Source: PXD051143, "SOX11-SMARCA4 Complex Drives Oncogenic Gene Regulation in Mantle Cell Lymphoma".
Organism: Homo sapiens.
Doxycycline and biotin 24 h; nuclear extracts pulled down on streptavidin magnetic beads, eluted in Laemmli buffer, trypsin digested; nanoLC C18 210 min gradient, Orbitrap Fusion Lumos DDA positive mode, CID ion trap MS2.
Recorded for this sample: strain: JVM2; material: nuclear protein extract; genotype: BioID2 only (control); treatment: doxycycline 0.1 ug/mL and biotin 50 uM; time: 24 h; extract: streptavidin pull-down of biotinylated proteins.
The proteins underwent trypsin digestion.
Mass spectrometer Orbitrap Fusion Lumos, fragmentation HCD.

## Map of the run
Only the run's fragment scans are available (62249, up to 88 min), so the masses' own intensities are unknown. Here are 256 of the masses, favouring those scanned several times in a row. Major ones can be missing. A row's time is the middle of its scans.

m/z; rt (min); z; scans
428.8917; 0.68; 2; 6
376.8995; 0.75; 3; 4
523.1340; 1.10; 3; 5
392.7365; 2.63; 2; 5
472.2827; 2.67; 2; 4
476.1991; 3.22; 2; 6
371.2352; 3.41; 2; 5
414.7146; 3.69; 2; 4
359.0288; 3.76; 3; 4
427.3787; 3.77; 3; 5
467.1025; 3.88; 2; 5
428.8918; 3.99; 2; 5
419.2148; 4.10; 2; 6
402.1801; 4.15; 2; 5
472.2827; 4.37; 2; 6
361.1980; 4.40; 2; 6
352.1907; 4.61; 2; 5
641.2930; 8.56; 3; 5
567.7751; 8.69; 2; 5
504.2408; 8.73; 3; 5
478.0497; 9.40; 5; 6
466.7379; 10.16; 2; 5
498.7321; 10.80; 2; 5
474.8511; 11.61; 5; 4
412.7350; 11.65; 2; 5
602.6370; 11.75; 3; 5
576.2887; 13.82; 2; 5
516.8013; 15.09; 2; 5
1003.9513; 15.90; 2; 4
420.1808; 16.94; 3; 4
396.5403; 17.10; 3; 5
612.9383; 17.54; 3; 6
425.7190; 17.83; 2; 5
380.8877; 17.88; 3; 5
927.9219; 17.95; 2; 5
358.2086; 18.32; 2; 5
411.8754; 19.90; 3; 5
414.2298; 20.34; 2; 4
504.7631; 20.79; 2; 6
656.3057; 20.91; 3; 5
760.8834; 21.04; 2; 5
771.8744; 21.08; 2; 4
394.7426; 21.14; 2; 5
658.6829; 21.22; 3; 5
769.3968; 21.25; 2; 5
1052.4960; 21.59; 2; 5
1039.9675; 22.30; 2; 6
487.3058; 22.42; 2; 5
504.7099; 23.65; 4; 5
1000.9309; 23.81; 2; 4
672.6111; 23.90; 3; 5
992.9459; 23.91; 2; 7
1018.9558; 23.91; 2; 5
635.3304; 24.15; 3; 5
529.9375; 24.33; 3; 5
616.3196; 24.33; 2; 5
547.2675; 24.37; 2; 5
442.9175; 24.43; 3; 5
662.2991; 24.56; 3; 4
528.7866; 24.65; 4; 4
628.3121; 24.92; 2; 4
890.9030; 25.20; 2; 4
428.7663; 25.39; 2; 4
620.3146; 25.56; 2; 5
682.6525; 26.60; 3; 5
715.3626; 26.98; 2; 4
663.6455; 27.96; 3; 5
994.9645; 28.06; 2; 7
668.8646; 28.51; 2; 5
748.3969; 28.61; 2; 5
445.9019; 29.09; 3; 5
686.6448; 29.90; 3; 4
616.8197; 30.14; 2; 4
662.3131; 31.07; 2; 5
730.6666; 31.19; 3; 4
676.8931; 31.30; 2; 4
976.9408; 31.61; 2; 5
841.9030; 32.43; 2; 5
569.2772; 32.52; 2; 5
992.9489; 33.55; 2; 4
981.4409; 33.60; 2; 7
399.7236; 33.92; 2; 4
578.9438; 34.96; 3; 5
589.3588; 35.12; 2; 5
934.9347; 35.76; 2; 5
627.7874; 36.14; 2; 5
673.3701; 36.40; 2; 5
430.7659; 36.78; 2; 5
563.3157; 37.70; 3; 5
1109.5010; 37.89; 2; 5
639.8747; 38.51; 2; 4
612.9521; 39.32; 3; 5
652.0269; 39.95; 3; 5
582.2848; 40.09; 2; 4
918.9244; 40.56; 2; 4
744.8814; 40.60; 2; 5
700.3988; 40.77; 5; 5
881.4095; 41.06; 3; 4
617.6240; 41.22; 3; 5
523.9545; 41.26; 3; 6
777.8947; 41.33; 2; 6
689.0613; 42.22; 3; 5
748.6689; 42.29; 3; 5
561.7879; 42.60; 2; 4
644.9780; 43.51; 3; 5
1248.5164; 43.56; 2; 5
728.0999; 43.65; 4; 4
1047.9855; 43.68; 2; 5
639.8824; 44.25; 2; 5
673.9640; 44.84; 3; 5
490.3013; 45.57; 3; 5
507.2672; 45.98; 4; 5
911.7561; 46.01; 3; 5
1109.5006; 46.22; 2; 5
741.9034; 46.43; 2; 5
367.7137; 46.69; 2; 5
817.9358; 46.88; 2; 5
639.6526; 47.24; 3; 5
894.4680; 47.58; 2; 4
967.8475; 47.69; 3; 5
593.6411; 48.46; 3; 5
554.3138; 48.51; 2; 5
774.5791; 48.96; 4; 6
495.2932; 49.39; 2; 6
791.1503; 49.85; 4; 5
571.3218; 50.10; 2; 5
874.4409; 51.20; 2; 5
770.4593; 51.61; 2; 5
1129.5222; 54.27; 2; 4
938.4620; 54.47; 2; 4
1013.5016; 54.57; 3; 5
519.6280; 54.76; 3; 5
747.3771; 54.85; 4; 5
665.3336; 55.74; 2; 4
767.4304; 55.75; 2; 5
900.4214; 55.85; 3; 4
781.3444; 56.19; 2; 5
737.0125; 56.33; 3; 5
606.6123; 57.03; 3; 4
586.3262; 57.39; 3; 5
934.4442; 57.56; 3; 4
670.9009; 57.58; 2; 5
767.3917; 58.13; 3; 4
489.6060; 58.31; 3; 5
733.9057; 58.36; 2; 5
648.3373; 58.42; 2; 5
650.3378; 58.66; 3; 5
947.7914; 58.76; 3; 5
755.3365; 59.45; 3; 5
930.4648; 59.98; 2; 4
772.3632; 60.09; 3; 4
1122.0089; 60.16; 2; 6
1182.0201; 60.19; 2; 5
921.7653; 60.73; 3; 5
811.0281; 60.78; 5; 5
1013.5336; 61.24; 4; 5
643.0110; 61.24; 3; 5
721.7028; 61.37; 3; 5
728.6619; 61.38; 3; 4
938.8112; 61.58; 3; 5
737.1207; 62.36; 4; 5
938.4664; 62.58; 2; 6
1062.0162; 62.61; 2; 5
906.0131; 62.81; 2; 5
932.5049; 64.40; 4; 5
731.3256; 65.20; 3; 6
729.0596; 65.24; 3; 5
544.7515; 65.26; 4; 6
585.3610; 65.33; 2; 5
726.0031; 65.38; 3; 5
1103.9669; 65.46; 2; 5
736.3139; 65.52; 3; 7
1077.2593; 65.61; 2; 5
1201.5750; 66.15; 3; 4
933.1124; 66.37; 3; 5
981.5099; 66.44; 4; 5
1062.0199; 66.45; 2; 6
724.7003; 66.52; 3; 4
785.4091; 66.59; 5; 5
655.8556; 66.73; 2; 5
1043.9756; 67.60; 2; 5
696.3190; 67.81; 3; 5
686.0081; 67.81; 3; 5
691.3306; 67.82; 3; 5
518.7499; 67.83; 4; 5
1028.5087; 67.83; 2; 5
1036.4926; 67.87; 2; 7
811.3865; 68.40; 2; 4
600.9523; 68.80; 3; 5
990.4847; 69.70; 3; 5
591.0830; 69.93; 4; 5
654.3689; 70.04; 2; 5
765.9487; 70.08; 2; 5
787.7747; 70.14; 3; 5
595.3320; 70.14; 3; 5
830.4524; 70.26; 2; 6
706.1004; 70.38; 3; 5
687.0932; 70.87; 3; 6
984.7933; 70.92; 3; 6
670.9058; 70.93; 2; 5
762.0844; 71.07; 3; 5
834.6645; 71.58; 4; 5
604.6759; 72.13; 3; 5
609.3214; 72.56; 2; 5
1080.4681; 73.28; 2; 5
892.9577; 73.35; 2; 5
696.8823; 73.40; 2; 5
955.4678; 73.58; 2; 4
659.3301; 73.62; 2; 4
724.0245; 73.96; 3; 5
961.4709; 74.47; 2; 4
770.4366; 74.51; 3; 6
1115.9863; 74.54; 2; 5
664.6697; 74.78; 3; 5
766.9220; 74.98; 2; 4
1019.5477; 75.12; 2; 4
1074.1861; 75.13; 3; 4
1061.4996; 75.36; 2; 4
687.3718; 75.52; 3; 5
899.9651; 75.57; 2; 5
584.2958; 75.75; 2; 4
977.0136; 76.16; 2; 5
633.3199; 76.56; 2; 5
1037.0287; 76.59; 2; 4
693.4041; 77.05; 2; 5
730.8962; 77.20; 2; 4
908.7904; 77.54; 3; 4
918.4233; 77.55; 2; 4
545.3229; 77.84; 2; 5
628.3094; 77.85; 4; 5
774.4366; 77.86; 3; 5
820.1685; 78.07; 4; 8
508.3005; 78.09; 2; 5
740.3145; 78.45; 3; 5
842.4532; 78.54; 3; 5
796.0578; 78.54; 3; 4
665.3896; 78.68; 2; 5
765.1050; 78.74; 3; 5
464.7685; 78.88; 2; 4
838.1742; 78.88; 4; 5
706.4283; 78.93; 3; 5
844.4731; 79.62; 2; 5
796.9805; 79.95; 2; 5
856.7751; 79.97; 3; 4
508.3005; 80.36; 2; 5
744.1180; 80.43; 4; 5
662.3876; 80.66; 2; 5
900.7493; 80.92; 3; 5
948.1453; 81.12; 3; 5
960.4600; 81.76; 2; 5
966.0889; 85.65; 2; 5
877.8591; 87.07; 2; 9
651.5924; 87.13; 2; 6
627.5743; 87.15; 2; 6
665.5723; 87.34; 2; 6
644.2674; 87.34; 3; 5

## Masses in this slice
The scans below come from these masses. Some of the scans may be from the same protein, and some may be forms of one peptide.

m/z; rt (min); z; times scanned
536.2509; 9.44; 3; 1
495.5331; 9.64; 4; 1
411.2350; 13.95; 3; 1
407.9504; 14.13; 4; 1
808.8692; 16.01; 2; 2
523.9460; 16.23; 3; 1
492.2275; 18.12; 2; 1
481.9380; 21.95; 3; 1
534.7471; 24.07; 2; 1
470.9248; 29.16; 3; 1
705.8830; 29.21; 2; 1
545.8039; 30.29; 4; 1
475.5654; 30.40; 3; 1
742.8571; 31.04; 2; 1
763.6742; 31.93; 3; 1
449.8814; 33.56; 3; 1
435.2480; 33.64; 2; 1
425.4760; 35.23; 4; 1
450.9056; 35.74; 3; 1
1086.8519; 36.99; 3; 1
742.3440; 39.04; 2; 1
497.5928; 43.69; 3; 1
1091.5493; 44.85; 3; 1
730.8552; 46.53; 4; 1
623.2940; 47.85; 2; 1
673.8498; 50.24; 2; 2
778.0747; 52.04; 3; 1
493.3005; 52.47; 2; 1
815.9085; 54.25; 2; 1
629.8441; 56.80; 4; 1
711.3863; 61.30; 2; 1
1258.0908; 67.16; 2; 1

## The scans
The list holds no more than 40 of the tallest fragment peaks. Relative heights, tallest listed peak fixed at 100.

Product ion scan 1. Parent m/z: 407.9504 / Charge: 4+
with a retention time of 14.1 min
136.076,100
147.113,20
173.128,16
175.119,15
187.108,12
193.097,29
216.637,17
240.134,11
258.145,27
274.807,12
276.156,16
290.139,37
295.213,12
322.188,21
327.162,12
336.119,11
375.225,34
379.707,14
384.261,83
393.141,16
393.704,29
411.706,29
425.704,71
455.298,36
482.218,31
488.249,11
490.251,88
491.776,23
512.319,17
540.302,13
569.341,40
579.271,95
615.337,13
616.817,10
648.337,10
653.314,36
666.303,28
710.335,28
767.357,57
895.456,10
Ion assignments:
y1	175.119
y4 2+	290.139
y2	322.188
b7 2+	425.704
y3	482.218
y4	579.271
y5	666.303
Leading candidate: HKNM[Oxidation]SVHLSPC[Carbamidomethyl]FR (99%)
Likely interfering peptide: KALAAGGYDVEK [z=3] - y1 147.113, y2 276.156, y3 375.225, b4 384.261, b5 455.298, y4 490.251, b6 512.319, b7 569.341, y5 653.314, y6 710.335, y7 767.357

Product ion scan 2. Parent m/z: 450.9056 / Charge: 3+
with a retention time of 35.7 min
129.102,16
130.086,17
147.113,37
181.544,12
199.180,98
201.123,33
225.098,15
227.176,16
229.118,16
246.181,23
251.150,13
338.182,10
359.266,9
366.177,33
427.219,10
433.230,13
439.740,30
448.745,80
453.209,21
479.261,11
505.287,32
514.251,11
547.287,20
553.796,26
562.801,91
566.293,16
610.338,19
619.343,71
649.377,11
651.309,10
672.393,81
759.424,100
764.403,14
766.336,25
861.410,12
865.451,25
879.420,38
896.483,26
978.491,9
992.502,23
Ion assignments:
y7 2+	433.230
y9 2+	547.287
y5	649.377
y6	764.403
y7	865.451
Leading candidate: SGIDITDFQAKR (90%)

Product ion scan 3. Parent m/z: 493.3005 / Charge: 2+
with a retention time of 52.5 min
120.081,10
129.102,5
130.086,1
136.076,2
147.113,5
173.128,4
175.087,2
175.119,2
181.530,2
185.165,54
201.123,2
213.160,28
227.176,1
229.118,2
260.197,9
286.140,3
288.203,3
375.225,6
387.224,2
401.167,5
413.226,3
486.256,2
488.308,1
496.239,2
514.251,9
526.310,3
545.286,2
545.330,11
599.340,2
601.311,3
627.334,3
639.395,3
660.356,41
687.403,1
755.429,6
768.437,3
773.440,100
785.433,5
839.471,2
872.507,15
Ion assignments:
y1-H2O	129.102
y1-NH3	130.086
y1	147.113
int SI-CO	173.128
a2	185.165
int SI	201.123
b2	213.160
y2	260.197
y7 2+	387.224
y7-H2O	755.429
y7	773.440
y8	872.507
Leading candidate: LVDTLPSIK (65%)

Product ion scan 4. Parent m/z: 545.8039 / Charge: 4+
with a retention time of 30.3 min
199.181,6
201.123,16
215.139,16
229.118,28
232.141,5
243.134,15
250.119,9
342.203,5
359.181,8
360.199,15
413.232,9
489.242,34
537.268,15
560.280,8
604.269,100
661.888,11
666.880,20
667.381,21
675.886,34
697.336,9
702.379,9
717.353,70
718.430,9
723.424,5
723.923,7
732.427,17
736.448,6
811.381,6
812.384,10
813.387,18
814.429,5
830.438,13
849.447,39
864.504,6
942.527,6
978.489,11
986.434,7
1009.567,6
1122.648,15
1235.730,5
Ion assignments:
a2	201.123
int EL-CO	215.139
b2	229.118
y2	232.141
int EL	243.134
b3	342.203
y6 2+	359.181
y3	360.199
b11 3+	413.232
y4	489.242
y5	604.269
b12-H2O 2+	666.880
b12-H2O 2+ isotope	667.381
b12 2+	675.886
y6	717.353
b13-H2O 2+	723.424
b13-H2O 2+ isotope	723.923
b13 2+	732.427
b7	814.429
y7	830.438
b8	942.527
Leading candidate: VELKDQTKPTPLILDEQGR (99%)

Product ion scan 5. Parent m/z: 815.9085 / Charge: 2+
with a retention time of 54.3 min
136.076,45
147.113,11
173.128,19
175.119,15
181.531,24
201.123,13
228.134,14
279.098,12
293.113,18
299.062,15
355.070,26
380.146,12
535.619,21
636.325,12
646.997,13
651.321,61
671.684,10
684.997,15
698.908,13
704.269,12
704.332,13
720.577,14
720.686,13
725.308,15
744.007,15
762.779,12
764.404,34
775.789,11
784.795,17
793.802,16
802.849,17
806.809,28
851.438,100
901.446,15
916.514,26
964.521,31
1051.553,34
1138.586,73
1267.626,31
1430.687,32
Ion assignments:
immonium Y	136.076
a2	173.128
y1	175.119
b2	201.123
int YE	293.113
int YES	380.146
y6	651.321
y7	764.404
y8	851.438
y9	964.521
y10	1051.553
y11	1138.586
y12	1267.626
y13	1430.687
Leading candidate: SIYESSLSIGNFASR (99%)

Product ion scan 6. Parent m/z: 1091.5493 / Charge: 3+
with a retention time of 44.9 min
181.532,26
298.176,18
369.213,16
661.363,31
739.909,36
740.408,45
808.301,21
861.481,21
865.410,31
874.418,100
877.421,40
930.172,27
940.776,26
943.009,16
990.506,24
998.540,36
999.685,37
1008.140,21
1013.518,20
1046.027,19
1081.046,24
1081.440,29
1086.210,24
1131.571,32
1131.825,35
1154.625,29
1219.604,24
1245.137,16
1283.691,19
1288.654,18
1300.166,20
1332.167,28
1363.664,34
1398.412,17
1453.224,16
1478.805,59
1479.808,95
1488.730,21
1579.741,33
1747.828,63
Ion assignments:
b3	298.176
b4	369.213
y6	661.363
y14 2+	739.909
y14 2+ isotope	740.408
y8	861.481
y9	998.540
y11	1154.625
y14	1478.805
y14 isotope	1479.808
Leading candidate: TPVANQSSNLTATQM[Oxidation]SFPVQGVHTVAQTVSR (60%)

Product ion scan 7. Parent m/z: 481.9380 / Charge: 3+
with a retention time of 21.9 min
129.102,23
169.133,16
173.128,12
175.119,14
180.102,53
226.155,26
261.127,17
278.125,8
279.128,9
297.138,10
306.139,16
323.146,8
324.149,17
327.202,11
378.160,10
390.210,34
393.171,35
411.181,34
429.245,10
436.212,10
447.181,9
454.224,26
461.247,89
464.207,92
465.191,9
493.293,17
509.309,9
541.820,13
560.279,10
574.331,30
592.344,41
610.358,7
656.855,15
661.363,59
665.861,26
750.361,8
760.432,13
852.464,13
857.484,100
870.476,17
Ion assignments:
y1	175.119
int PK	226.155
b2	261.127
int TPK	327.202
y3	390.210
y8 2+	429.245
y4	461.247
y9 2+	493.293
int PKPVS	509.309
y10 2+	541.820
y5	574.331
y11 2+	592.344
y12-H2O 2+	656.855
y6	661.363
y12 2+	665.861
y7	760.432
b8-H2O	852.464
y8	857.484
b8	870.476
Leading candidate: LM[Oxidation]TPKPVSIATNR (99%)

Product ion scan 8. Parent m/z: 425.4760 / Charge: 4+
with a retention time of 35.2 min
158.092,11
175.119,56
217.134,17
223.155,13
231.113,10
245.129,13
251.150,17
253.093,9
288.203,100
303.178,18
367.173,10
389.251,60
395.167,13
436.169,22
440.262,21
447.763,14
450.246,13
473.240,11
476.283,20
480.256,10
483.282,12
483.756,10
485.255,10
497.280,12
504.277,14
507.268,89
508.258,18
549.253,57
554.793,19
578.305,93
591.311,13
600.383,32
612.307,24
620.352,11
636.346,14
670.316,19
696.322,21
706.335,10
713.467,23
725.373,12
Ion assignments:
y1-NH3	158.092
y1	175.119
y2	288.203
a4	367.173
y3	389.251
b4	395.167
int PFLD	473.240
y4	476.283
b9 2+	497.280
b10 2+	554.793
y5	591.311
b11 2+	612.307
b6	636.346
y6	706.335
Leading candidate: AADHLKPFLDDSTLR (99%)

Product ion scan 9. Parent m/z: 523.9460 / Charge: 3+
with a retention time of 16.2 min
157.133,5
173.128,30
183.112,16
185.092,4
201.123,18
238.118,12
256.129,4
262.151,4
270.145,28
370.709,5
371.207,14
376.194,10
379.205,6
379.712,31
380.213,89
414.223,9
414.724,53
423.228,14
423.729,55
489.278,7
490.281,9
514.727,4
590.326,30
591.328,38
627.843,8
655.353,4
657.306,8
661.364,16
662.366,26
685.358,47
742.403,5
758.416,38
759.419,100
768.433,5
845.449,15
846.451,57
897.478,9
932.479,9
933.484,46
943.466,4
Ion assignments:
a2	173.128
b2-H2O	183.112
b2	201.123
y11 2+	627.843
y5	655.353
y12 2+	685.358
y6	768.433
y7	897.478
Leading candidate: TVDATGKEIELTHR (90%)
Likely interfering peptide: LSSPATLNSR [z=2] - y2 262.151, y3 376.194, y4 489.278, y5 590.326, y6 661.364, y7 758.416, y8 845.449, y9 932.479

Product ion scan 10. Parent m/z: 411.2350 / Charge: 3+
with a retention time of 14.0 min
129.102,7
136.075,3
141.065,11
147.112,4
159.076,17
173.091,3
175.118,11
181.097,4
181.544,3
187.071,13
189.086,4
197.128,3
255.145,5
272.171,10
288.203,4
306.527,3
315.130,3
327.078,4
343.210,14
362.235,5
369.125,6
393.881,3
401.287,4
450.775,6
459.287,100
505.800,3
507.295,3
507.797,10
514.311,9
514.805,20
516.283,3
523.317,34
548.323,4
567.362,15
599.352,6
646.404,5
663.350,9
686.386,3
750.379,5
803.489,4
Ion assignments:
a2	159.076
y1	175.118
b2	187.071
int PV	197.128
y2-NH3	255.145
y2	272.171
y8 3+	306.527
b3	315.130
y6 2+	362.235
y8-NH3 2+	450.775
y8 2+	459.287
y9-NH3 2+	514.805
y9 2+	523.317
y5	567.362
int PPRPVV	646.404
y7-NH3	803.489
Leading candidate: GEQPPRPVVPR (99%)

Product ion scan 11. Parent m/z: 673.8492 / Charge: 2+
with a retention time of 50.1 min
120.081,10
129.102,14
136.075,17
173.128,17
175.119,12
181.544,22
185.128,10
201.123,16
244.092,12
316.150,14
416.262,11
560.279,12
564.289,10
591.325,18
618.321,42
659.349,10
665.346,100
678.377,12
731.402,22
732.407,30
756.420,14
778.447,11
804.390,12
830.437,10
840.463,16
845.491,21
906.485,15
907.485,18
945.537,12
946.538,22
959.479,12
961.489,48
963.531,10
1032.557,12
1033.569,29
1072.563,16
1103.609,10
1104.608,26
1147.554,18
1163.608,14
Ion assignments:
y1	175.119
b2	244.092
int ISD	316.150
y3	416.262
y5	618.321
y6	731.402
y8	945.537
y9	1032.557
y10	1103.609
Leading candidate: QDASTLISDLQR (99%)

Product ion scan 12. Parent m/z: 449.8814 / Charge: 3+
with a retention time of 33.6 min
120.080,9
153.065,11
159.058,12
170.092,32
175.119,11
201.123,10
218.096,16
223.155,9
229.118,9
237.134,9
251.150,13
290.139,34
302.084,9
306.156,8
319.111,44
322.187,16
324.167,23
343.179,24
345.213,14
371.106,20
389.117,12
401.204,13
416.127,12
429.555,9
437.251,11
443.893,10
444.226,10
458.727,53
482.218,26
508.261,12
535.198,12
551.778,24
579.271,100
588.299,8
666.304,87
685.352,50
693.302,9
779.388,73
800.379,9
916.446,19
Against scan 1, this peptide measures about 281.15 Da lighter. Shared peaks include that scan's y1, y2, y3, y4, y4 2+ and y5.
Ion assignments:
immonium F	120.080
y1	175.119
int LS	201.123
a2	218.096
int HL-CO	223.155
int VH	237.134
int HL	251.150
y4 2+	290.139
int SVH-H2O	306.156
y2	322.187
int SVH	324.167
int SVHL	437.251
y7 2+	458.727
y3	482.218
y8 2+	508.261
y9 2+	551.778
y4	579.271
y5	666.304
y6	779.388
y7	916.446
Leading candidate: NMSVHLSPC[Carbamidomethyl]FR (99%)

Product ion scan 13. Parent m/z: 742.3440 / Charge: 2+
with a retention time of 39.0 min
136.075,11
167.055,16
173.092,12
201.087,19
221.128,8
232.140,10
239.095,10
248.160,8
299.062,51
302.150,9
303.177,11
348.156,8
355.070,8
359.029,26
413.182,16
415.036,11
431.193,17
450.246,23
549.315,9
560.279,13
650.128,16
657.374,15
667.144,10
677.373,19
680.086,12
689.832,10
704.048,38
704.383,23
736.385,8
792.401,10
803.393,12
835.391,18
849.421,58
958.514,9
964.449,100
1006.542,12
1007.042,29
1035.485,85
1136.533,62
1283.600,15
Ion assignments:
a2	173.092
b2	201.087
y2	232.140
y3	303.177
b3	348.156
b4-H2O	431.193
y4	450.246
y5	549.315
y6	677.373
y7	792.401
y8	849.421
y9	964.449
y10	1035.485
y11	1136.533
y12	1283.600
Leading candidate: EAFTADGDQVFAGR (99%)

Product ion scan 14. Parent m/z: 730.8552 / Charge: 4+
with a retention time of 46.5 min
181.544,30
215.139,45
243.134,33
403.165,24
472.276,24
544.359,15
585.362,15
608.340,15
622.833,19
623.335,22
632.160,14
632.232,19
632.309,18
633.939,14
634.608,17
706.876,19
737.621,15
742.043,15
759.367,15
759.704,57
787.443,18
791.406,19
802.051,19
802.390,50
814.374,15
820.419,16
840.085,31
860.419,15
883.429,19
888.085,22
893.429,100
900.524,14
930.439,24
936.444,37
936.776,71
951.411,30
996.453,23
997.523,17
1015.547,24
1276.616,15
Ion assignments:
a2	215.139
b2	243.134
b3	403.165
y4	544.359
y10 2+	622.833
y10 2+ isotope	623.335
y19 3+	759.367
y19 3+ isotope	759.704
y6	787.443
y20 3+	802.051
y20 3+ isotope	802.390
y14 2+	860.419
y7	900.524
y8	1015.547
Leading candidate: IEC[Carbamidomethyl]LQGDRDLC[Carbamidomethyl]SLDTQDLQDQLKR at M+1 (90%)

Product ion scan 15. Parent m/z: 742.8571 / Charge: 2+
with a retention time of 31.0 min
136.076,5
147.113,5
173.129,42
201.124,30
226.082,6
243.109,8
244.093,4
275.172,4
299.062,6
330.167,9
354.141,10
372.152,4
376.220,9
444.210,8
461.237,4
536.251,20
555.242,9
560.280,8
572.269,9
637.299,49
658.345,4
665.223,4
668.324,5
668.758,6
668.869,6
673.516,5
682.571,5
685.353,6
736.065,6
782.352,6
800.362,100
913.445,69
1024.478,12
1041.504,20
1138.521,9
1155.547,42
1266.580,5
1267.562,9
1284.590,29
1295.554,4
Ion assignments:
immonium Y	136.076
y1	147.113
a2	173.129
b2	201.124
int EN-H2O	226.082
int NQ	243.109
int EN	244.093
y2	275.172
b3	330.167
int ENQ-H2O	354.141
int ENQ	372.152
y3	376.220
b4	444.210
y4	536.251
b5-NH3	555.242
b5	572.269
y5	637.299
b6-NH3	668.324
b6	685.353
y6-H2O	782.352
y6	800.362
y7	913.445
y8-NH3	1024.478
y8	1041.504
y9-NH3	1138.521
y9	1155.547
y10-H2O	1266.580
y10-NH3	1267.562
y10	1284.590
Leading candidate: SLENQLYTC[Carbamidomethyl]TQK (99%)

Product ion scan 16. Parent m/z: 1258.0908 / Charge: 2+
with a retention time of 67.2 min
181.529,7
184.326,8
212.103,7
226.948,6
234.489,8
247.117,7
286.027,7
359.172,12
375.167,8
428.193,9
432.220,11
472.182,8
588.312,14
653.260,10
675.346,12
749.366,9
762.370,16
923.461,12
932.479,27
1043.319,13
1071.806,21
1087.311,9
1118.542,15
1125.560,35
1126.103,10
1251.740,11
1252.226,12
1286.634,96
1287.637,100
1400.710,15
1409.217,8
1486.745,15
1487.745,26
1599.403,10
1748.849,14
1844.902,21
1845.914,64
Ion assignments:
int PNF	359.172
int YPN	375.167
y6	432.220
y8	588.312
b6-H2O	653.260
y9	675.346
y10	762.370
y12	932.479
y14	1118.542
y16	1286.634
y16 isotope	1287.637
y18	1486.745
y18 isotope	1487.745
y21	1844.902
Leading candidate: ESGFSYPNFSLPAAN[Deamidated]GLSSGVGGGGGK (90%)

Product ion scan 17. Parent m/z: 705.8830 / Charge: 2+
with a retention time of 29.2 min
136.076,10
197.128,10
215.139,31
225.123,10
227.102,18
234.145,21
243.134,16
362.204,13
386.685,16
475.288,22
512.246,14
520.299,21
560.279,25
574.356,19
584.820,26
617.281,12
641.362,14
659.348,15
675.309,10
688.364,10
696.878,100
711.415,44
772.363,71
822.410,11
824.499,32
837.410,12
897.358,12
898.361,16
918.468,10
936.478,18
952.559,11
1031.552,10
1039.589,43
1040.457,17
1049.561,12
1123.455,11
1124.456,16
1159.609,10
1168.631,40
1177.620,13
Ion assignments:
a2	215.139
b2-H2O	225.123
y2	234.145
b2	243.134
y3	362.204
y4	475.288
y9 2+	520.299
y5	574.356
y10 2+	584.820
y11 2+	641.362
precursor-H2O 2+	696.878
y6	711.415
y7	824.499
b7	837.410
b8-H2O	918.468
b8	936.478
y8	952.559
b9-H2O	1031.552
y9	1039.589
b9	1049.561
b10-H2O	1159.609
y10	1168.631
b10	1177.620
Leading candidate: ELESQLHVLQSK (99%)

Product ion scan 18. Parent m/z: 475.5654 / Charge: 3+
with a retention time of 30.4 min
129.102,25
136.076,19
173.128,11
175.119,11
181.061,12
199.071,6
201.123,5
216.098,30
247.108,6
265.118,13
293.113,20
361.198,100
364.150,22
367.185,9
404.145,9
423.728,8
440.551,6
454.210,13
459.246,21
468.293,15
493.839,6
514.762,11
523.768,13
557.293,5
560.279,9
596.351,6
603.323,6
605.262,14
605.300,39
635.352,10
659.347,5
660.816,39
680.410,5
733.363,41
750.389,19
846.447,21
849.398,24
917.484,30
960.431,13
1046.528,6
Ion assignments:
immonium Y	136.076
y1	175.119
b2-NH3	199.071
b2	216.098
int YE-CO	265.118
int YE	293.113
y2	361.198
int YEA	364.150
y5 2+	367.185
y6 2+	423.728
y7 2+	459.246
y8-H2O 2+	514.762
y8 2+	523.768
y4	605.262
y9 2+	605.300
y10-NH3 2+	660.816
y5	733.363
y6	846.447
y7	917.484
y8	1046.528
Leading candidate: SQYEALKEDWR (99%)

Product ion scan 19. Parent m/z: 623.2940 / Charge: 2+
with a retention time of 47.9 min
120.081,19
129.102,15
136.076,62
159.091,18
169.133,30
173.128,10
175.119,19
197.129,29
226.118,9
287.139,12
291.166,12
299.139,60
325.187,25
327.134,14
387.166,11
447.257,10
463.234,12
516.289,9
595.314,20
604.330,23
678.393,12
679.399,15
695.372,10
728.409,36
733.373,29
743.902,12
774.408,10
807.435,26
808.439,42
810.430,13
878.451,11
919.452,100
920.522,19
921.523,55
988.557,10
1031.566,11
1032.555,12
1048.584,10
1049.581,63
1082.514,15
Ion assignments:
y1-H2O	129.102
immonium Y	136.076
immonium W	159.091
y3	291.166
a2	299.139
b2	327.134
y6	604.330
y7	733.373
y8	919.452
y9	1082.514
Leading candidate: YYWEVDVSGK (99%)

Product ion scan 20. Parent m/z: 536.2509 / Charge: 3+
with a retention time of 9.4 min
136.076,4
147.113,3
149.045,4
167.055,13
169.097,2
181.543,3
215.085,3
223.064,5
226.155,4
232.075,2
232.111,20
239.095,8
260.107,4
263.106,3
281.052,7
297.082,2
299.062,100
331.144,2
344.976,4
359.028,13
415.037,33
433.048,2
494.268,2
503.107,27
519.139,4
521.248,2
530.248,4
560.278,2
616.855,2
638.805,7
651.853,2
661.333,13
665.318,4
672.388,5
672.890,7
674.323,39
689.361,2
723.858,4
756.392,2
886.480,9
Ion assignments:
y1	147.113
a2	232.111
b2	260.107
b3	331.144
y9 2+	494.268
precursor-H2O 3+	530.248
y11 2+	638.805
y6	661.333
y12-H2O 2+	665.318
y12 2+	674.323
y13 2+	723.858
y8	886.480
Leading candidate: C[Carbamidomethyl]VAC[Carbamidomethyl]ETPKPGTC[Carbamidomethyl]VK (99%)

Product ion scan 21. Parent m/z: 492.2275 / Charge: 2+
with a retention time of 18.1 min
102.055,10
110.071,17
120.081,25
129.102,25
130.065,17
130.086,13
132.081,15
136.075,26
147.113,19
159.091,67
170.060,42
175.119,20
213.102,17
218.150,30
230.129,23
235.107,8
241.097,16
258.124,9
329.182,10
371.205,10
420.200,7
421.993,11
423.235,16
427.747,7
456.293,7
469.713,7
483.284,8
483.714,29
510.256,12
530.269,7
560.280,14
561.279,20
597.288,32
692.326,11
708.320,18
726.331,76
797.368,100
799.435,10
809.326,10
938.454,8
Ion assignments:
immonium E	102.055
y1-H2O	129.102
y1-NH3	130.086
immonium Y	136.075
y1	147.113
immonium W	159.091
y2	218.150
a2	230.129
b2	258.124
y3-H2O	329.182
precursor-NH3 2+	483.714
y4	510.256
y5	597.288
y6-H2O	708.320
y6	726.331
y7	797.368
Leading candidate: WAESYEAK (99%)

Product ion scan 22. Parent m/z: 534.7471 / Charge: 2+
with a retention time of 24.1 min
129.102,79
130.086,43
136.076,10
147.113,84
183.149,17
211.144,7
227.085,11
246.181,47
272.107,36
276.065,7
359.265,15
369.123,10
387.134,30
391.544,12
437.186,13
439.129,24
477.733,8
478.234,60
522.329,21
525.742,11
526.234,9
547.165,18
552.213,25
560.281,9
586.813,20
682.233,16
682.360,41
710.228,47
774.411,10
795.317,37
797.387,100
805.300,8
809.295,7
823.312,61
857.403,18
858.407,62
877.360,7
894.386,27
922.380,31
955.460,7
Ion assignments:
y1-H2O	129.102
y1-NH3	130.086
immonium Y	136.076
y1	147.113
y2	246.181
b2	272.107
int DC[Carbamidomethyl]	276.065
y3	359.265
b3-H2O	369.123
b3	387.134
int C[Carbamidomethyl]YL	437.186
int DC[Carbamidomethyl]Y	439.129
y4	522.329
precursor-H2O 2+	525.742
precursor-NH3 2+	526.234
b4	547.165
int DC[Carbamidomethyl]YL	552.213
a5	682.233
y5	682.360
b5	710.228
a6	795.317
y6	797.387
b6-H2O	805.300
b6	823.312
a7	894.386
b7	922.380
Leading candidate: C[Pyro-carbamidomethyl]KDC[Carbamidomethyl]YLVK (75%)

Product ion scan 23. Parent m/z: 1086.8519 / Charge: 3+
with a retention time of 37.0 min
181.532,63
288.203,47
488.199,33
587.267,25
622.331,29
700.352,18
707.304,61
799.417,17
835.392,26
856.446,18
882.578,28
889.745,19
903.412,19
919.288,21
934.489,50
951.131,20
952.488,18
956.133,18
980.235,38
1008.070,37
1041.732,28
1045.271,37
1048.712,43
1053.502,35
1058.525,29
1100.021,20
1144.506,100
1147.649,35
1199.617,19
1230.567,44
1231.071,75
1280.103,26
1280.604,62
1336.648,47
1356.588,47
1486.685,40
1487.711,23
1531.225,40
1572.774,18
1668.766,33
Ion assignments:
y2	288.203
b5	488.199
b6	587.267
b7	700.352
b8	799.417
y10	1144.506
y21 2+	1230.567
y21 2+ isotope	1231.071
y22 2+	1280.103
y22 2+ isotope	1280.604
y23 2+	1336.648
y12	1356.588
b14-H2O	1572.774
y15	1668.766
Leading candidate: TPSSDVLVFDYTKHPSKPDPSGEC[Carbamidomethyl]NPDLR (90%)

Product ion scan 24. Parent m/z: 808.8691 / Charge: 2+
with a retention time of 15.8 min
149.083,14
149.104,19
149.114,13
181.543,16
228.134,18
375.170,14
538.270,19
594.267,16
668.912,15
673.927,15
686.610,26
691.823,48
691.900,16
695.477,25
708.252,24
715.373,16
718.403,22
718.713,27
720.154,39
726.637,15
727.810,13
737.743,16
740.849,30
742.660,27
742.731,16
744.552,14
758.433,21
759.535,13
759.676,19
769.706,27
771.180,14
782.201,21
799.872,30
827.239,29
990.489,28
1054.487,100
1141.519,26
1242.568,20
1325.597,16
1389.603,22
Ion assignments:
b2	228.134
b3	375.170
y4	538.270
y10-CH4SO	990.489
y10	1054.487
y11	1141.519
y12	1242.568
y13-CH4SO	1325.597
y13	1389.603
Leading candidate: VQM[Oxidation]TSPSSTGSPM[Oxidation]FK (90%)

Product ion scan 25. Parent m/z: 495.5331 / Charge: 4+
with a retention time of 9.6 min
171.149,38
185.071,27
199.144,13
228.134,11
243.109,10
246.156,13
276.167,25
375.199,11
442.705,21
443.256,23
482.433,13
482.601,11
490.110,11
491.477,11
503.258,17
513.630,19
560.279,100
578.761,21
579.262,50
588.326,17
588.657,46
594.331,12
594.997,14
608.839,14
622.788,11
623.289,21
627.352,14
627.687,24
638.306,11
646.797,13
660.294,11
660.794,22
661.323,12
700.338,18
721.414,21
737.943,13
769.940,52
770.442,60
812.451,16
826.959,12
Ion assignments:
a2	171.149
b2	199.144
y14 3+	513.630
y16 3+	594.331
y11 2+	608.839
y17 3+	627.352
y17 3+ isotope	627.687
y13 2+	721.414
y14-CH4SO 2+	737.943
y14 2+	769.940
y14 2+ isotope	770.442
y15 2+	826.959
Leading candidate: VVQNPPKPVM[Oxidation]TTRPTAVK (90%)

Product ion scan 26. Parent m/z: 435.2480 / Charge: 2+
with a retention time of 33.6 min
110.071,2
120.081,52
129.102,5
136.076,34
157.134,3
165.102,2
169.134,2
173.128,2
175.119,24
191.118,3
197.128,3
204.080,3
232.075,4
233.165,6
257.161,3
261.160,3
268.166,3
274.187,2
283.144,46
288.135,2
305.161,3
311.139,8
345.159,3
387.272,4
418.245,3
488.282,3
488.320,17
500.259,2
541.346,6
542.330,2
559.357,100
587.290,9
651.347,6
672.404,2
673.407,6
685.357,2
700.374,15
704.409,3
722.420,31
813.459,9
Ion assignments:
immonium F	120.081
immonium Y	136.076
y1	175.119
y2-NH3	257.161
y2	274.187
a2	283.144
b2	311.139
y3	387.272
y4	488.320
y5-H2O	541.346
y5-NH3	542.330
y5	559.357
y6-H2O	704.409
y6	722.420
Leading candidate: FYATLVR (99%)

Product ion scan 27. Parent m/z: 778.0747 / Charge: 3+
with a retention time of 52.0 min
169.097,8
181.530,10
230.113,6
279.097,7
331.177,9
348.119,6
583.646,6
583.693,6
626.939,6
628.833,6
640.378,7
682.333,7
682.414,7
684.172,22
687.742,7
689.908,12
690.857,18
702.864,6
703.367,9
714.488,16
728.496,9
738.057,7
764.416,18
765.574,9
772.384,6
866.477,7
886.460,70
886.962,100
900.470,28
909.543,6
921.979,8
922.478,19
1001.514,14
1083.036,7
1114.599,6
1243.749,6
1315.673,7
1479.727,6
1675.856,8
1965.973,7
Ion assignments:
b3	230.113
y15 2+	886.460
y15 2+ isotope	886.962
y7	900.470
y16 2+	921.979
y8	1001.514
y9	1114.599
y11	1315.673
Leading candidate: AGTFIAPPVYSNITPYQSHLR (90%)

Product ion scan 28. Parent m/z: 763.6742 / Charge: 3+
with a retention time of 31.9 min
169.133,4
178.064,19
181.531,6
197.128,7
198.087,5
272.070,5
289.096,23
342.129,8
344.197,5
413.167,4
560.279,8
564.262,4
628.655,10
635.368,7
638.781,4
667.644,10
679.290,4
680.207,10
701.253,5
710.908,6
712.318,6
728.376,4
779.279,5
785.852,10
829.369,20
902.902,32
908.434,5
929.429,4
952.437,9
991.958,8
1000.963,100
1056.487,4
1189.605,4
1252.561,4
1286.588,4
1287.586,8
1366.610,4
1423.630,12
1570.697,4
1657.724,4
Ion assignments:
int PV-CO	169.133
int PV	197.128
b2-NH3	272.070
b2	289.096
int PVF	344.197
y5	564.262
y18 3+	667.644
y6	679.290
y13 2+	712.318
y14 2+	785.852
y15 2+	829.369
y16 2+	902.902
y8	908.434
y17 2+	952.437
y18-H2O 2+	991.958
y18 2+	1000.963
y19-NH3 2+	1056.487
y11	1252.561
y12	1366.610
y13	1423.630
y14	1570.697
y15	1657.724
Leading candidate: C[Carbamidomethyl]QPVFSFGNSEQTKDENSSK (99%)

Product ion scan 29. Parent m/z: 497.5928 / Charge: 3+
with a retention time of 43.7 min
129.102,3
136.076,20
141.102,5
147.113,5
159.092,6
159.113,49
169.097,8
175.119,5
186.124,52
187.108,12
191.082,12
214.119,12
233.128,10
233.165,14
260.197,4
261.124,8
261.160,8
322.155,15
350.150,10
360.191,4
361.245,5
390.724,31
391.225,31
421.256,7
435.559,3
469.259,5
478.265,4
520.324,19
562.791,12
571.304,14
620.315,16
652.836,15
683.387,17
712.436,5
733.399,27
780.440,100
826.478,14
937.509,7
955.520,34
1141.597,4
Ion assignments:
y1-H2O	129.102
immonium Y	136.076
y1	147.113
immonium W	159.092
a2	159.113
b2-H2O	169.097
b2	187.108
y2	260.197
y3	361.245
y10 3+	435.559
y8-H2O 2+	469.259
y8 2+	478.265
y9-NH3 2+	562.791
y9 2+	571.304
y10 2+	652.836
y6	712.436
y7	826.478
y8-H2O	937.509
y8	955.520
y9	1141.597
Leading candidate: SVYWENTLHTLK (99%)
Likely interfering peptide: NVPYVFVR [z=2] - y1 175.119, b2 214.119, y3 421.256, y4 520.324, y5 683.387, y6 780.440

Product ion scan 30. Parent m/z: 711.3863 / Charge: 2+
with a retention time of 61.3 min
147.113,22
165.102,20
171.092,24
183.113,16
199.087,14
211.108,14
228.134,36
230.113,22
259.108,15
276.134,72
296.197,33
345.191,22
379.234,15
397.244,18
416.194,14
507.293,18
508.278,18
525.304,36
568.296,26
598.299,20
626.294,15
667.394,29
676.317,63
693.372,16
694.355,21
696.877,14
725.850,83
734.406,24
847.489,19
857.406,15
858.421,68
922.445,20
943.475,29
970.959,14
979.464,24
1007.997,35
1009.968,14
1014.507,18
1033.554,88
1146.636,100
Ion assignments:
y1	147.113
b2-NH3	259.108
b2	276.134
y10-H2O 2+	508.278
y7	734.406
y8	847.489
y10	1033.554
y11	1146.636
Leading candidate: FQIGELANTLTSK (90%)

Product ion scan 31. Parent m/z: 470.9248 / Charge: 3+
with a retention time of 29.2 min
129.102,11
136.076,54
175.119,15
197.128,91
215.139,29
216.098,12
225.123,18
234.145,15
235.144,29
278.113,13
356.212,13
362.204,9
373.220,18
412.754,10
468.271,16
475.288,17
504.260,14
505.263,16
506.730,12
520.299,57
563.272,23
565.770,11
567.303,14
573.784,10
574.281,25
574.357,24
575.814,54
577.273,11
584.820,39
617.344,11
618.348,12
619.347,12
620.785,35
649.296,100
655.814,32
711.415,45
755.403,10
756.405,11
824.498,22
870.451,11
The same neutral mass as scan 17, at another charge and at about the same time. Recurring here: that scan's y2, y3, y4, y5, y6, y7, y9 2+ and y10 2+.
Ion assignments:
y1-H2O	129.102
a2	215.139
b2-H2O	225.123
y2	234.145
y6 2+	356.212
y3	362.204
y7 2+	412.754
y8-NH3 2+	468.271
y4	475.288
y9 2+	520.299
y5	574.357
y10-H2O 2+	575.814
y10 2+	584.820
y6	711.415
y7	824.498
Leading candidate: ELESQLHVLQSK (99%)

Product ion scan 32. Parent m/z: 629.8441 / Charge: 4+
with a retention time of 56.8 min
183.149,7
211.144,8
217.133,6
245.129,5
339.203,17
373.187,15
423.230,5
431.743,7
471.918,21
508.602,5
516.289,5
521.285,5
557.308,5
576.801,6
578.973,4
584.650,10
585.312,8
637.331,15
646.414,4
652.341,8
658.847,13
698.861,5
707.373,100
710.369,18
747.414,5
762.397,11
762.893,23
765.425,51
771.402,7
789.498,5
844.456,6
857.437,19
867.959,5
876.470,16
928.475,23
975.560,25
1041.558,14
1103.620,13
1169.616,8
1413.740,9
Ion assignments:
int LP-CO	183.149
int LP	211.144
int PF-CO	217.133
int PF	245.129
int PLQ	339.203
int QPF	373.187
b8-NH3 2+	423.230
b8 2+	431.743
y12 3+	471.918
y4	516.289
y9 2+	521.285
int PFQLA	557.308
y10-NH3 2+	576.801
y15 3+	584.650
y10 2+	585.312
int PPNQSL	637.331
b6	652.341
y11 2+	658.847
y12-NH3 2+	698.861
y12 2+	707.373
y6	710.369
b7-H2O	747.414
y13-NH3 2+	762.893
b7	765.425
y13 2+	771.402
y7	857.437
y15-NH3 2+	867.959
y15 2+	876.470
y8	928.475
b9	975.560
y9	1041.558
b10	1103.620
y10	1169.616
y12	1413.740
Leading candidate: KPPNQSLPLQPFQLAFGHQVNR (99%)

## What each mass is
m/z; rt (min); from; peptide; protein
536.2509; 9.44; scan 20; C[Carbamidomethyl]VAC[Carbamidomethyl]ETPKPGTC[Carbamidomethyl]VK; NUP153
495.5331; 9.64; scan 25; VVQNPPKPVM[Oxidation]TTRPTAVK; FNBP4
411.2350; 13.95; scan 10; GEQPPRPVVPR; ZNF48
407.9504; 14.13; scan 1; HKNM[Oxidation]SVHLSPC[Carbamidomethyl]FR; RPS11
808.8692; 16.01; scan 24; VQM[Oxidation]TSPSSTGSPM[Oxidation]FK; NUP153
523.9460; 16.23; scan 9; TVDATGKEIELTHR; PRPF3
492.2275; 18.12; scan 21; WAESYEAK; TRAF3IP3
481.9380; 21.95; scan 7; LM[Oxidation]TPKPVSIATNR; NUP153
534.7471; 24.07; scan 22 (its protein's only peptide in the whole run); C[Pyro-carbamidomethyl]KDC[Carbamidomethyl]YLVK (uncertain); MRPL36, if the peptide is right (rests on one peptide)
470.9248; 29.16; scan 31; ELESQLHVLQSK; TRAF3IP3
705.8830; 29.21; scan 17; ELESQLHVLQSK; TRAF3IP3
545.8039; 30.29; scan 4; VELKDQTKPTPLILDEQGR; PRPF3
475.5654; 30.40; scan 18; SQYEALKEDWR; TRAF3IP3
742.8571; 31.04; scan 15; SLENQLYTC[Carbamidomethyl]TQK; TRAF3IP3
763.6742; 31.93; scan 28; C[Carbamidomethyl]QPVFSFGNSEQTKDENSSK; NUP153
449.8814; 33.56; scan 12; NMSVHLSPC[Carbamidomethyl]FR; RPS11
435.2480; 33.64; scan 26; FYATLVR; ARID1B
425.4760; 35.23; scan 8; AADHLKPFLDDSTLR; PRPF3
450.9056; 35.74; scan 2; SGIDITDFQAKR; NUP153
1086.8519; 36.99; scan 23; TPSSDVLVFDYTKHPSKPDPSGEC[Carbamidomethyl]NPDLR; RBBP4
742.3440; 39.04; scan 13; EAFTADGDQVFAGR; SMC6
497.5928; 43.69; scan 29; SVYWENTLHTLK; NUP107
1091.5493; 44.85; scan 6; TPVANQSSNLTATQM[Oxidation]SFPVQGVHTVAQTVSR (uncertain); ARID2, if the peptide is right
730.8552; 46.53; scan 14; IEC[Carbamidomethyl]LQGDRDLC[Carbamidomethyl]SLDTQDLQDQLKR at M+1; TRAF3IP3
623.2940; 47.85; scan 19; YYWEVDVSGK; TRIM22
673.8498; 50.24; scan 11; QDASTLISDLQR; TRIM22
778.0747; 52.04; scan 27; AGTFIAPPVYSNITPYQSHLR; MIDEAS
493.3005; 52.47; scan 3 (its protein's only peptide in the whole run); LVDTLPSIK (uncertain); CA5B, if the peptide is right (rests on one peptide)
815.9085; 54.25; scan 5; SIYESSLSIGNFASR; BEND3
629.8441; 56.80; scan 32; KPPNQSLPLQPFQLAFGHQVNR; MIDEAS
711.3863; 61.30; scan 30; FQIGELANTLTSK; FNBP4
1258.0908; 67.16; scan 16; ESGFSYPNFSLPAAN[Deamidated]GLSSGVGGGGGK; NUP153

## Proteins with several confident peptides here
- Scans 1 and 12: 2 peptides of Small ribosomal subunit protein uS17 (RPS11, P62280). These scans cover residues 106-118 of its 158 residues.
- Scans 2, 7, 16, 20, 24 and 28: 6 peptides of Nuclear pore complex protein Nup153 (NUP153, P49790). These scans cover residues 343-354, 367-379, 422-448, 512-526, 742-755 and 1129-1148 of its 1475 residues.
- Scans 4, 8 and 9: 3 peptides of U4/U6 small nuclear ribonucleoprotein Prp3 (PRPF3, O43395). These scans cover residues 47-61 and 245-277 of its 683 residues.
- Scans 11 and 19: 2 peptides of E3 ubiquitin-protein ligase TRIM22 (TRIM22, Q8IYM9). These scans cover residues 228-239 and 355-364 of its 498 residues.
- Scans 14, 15, 17, 18, 21 and 31: 5 peptides of TRAF3-interacting JNK-activating modulator (TRAF3IP3, Q9Y228). These scans cover residues 15-22, 248-259, 320-330, 338-349 and 378-401 of its 551 residues.
- Scans 25 and 30: 2 peptides of Formin-binding protein 4 (FNBP4, Q8N3X1). These scans cover residues 85-102 and 528-540 of its 1017 residues.
- Scans 27 and 32: 2 peptides of Mitotic deacetylase-associated SANT domain protein (MIDEAS, Q6PJG2). These scans cover residues 206-227 and 615-635 of its 1045 residues.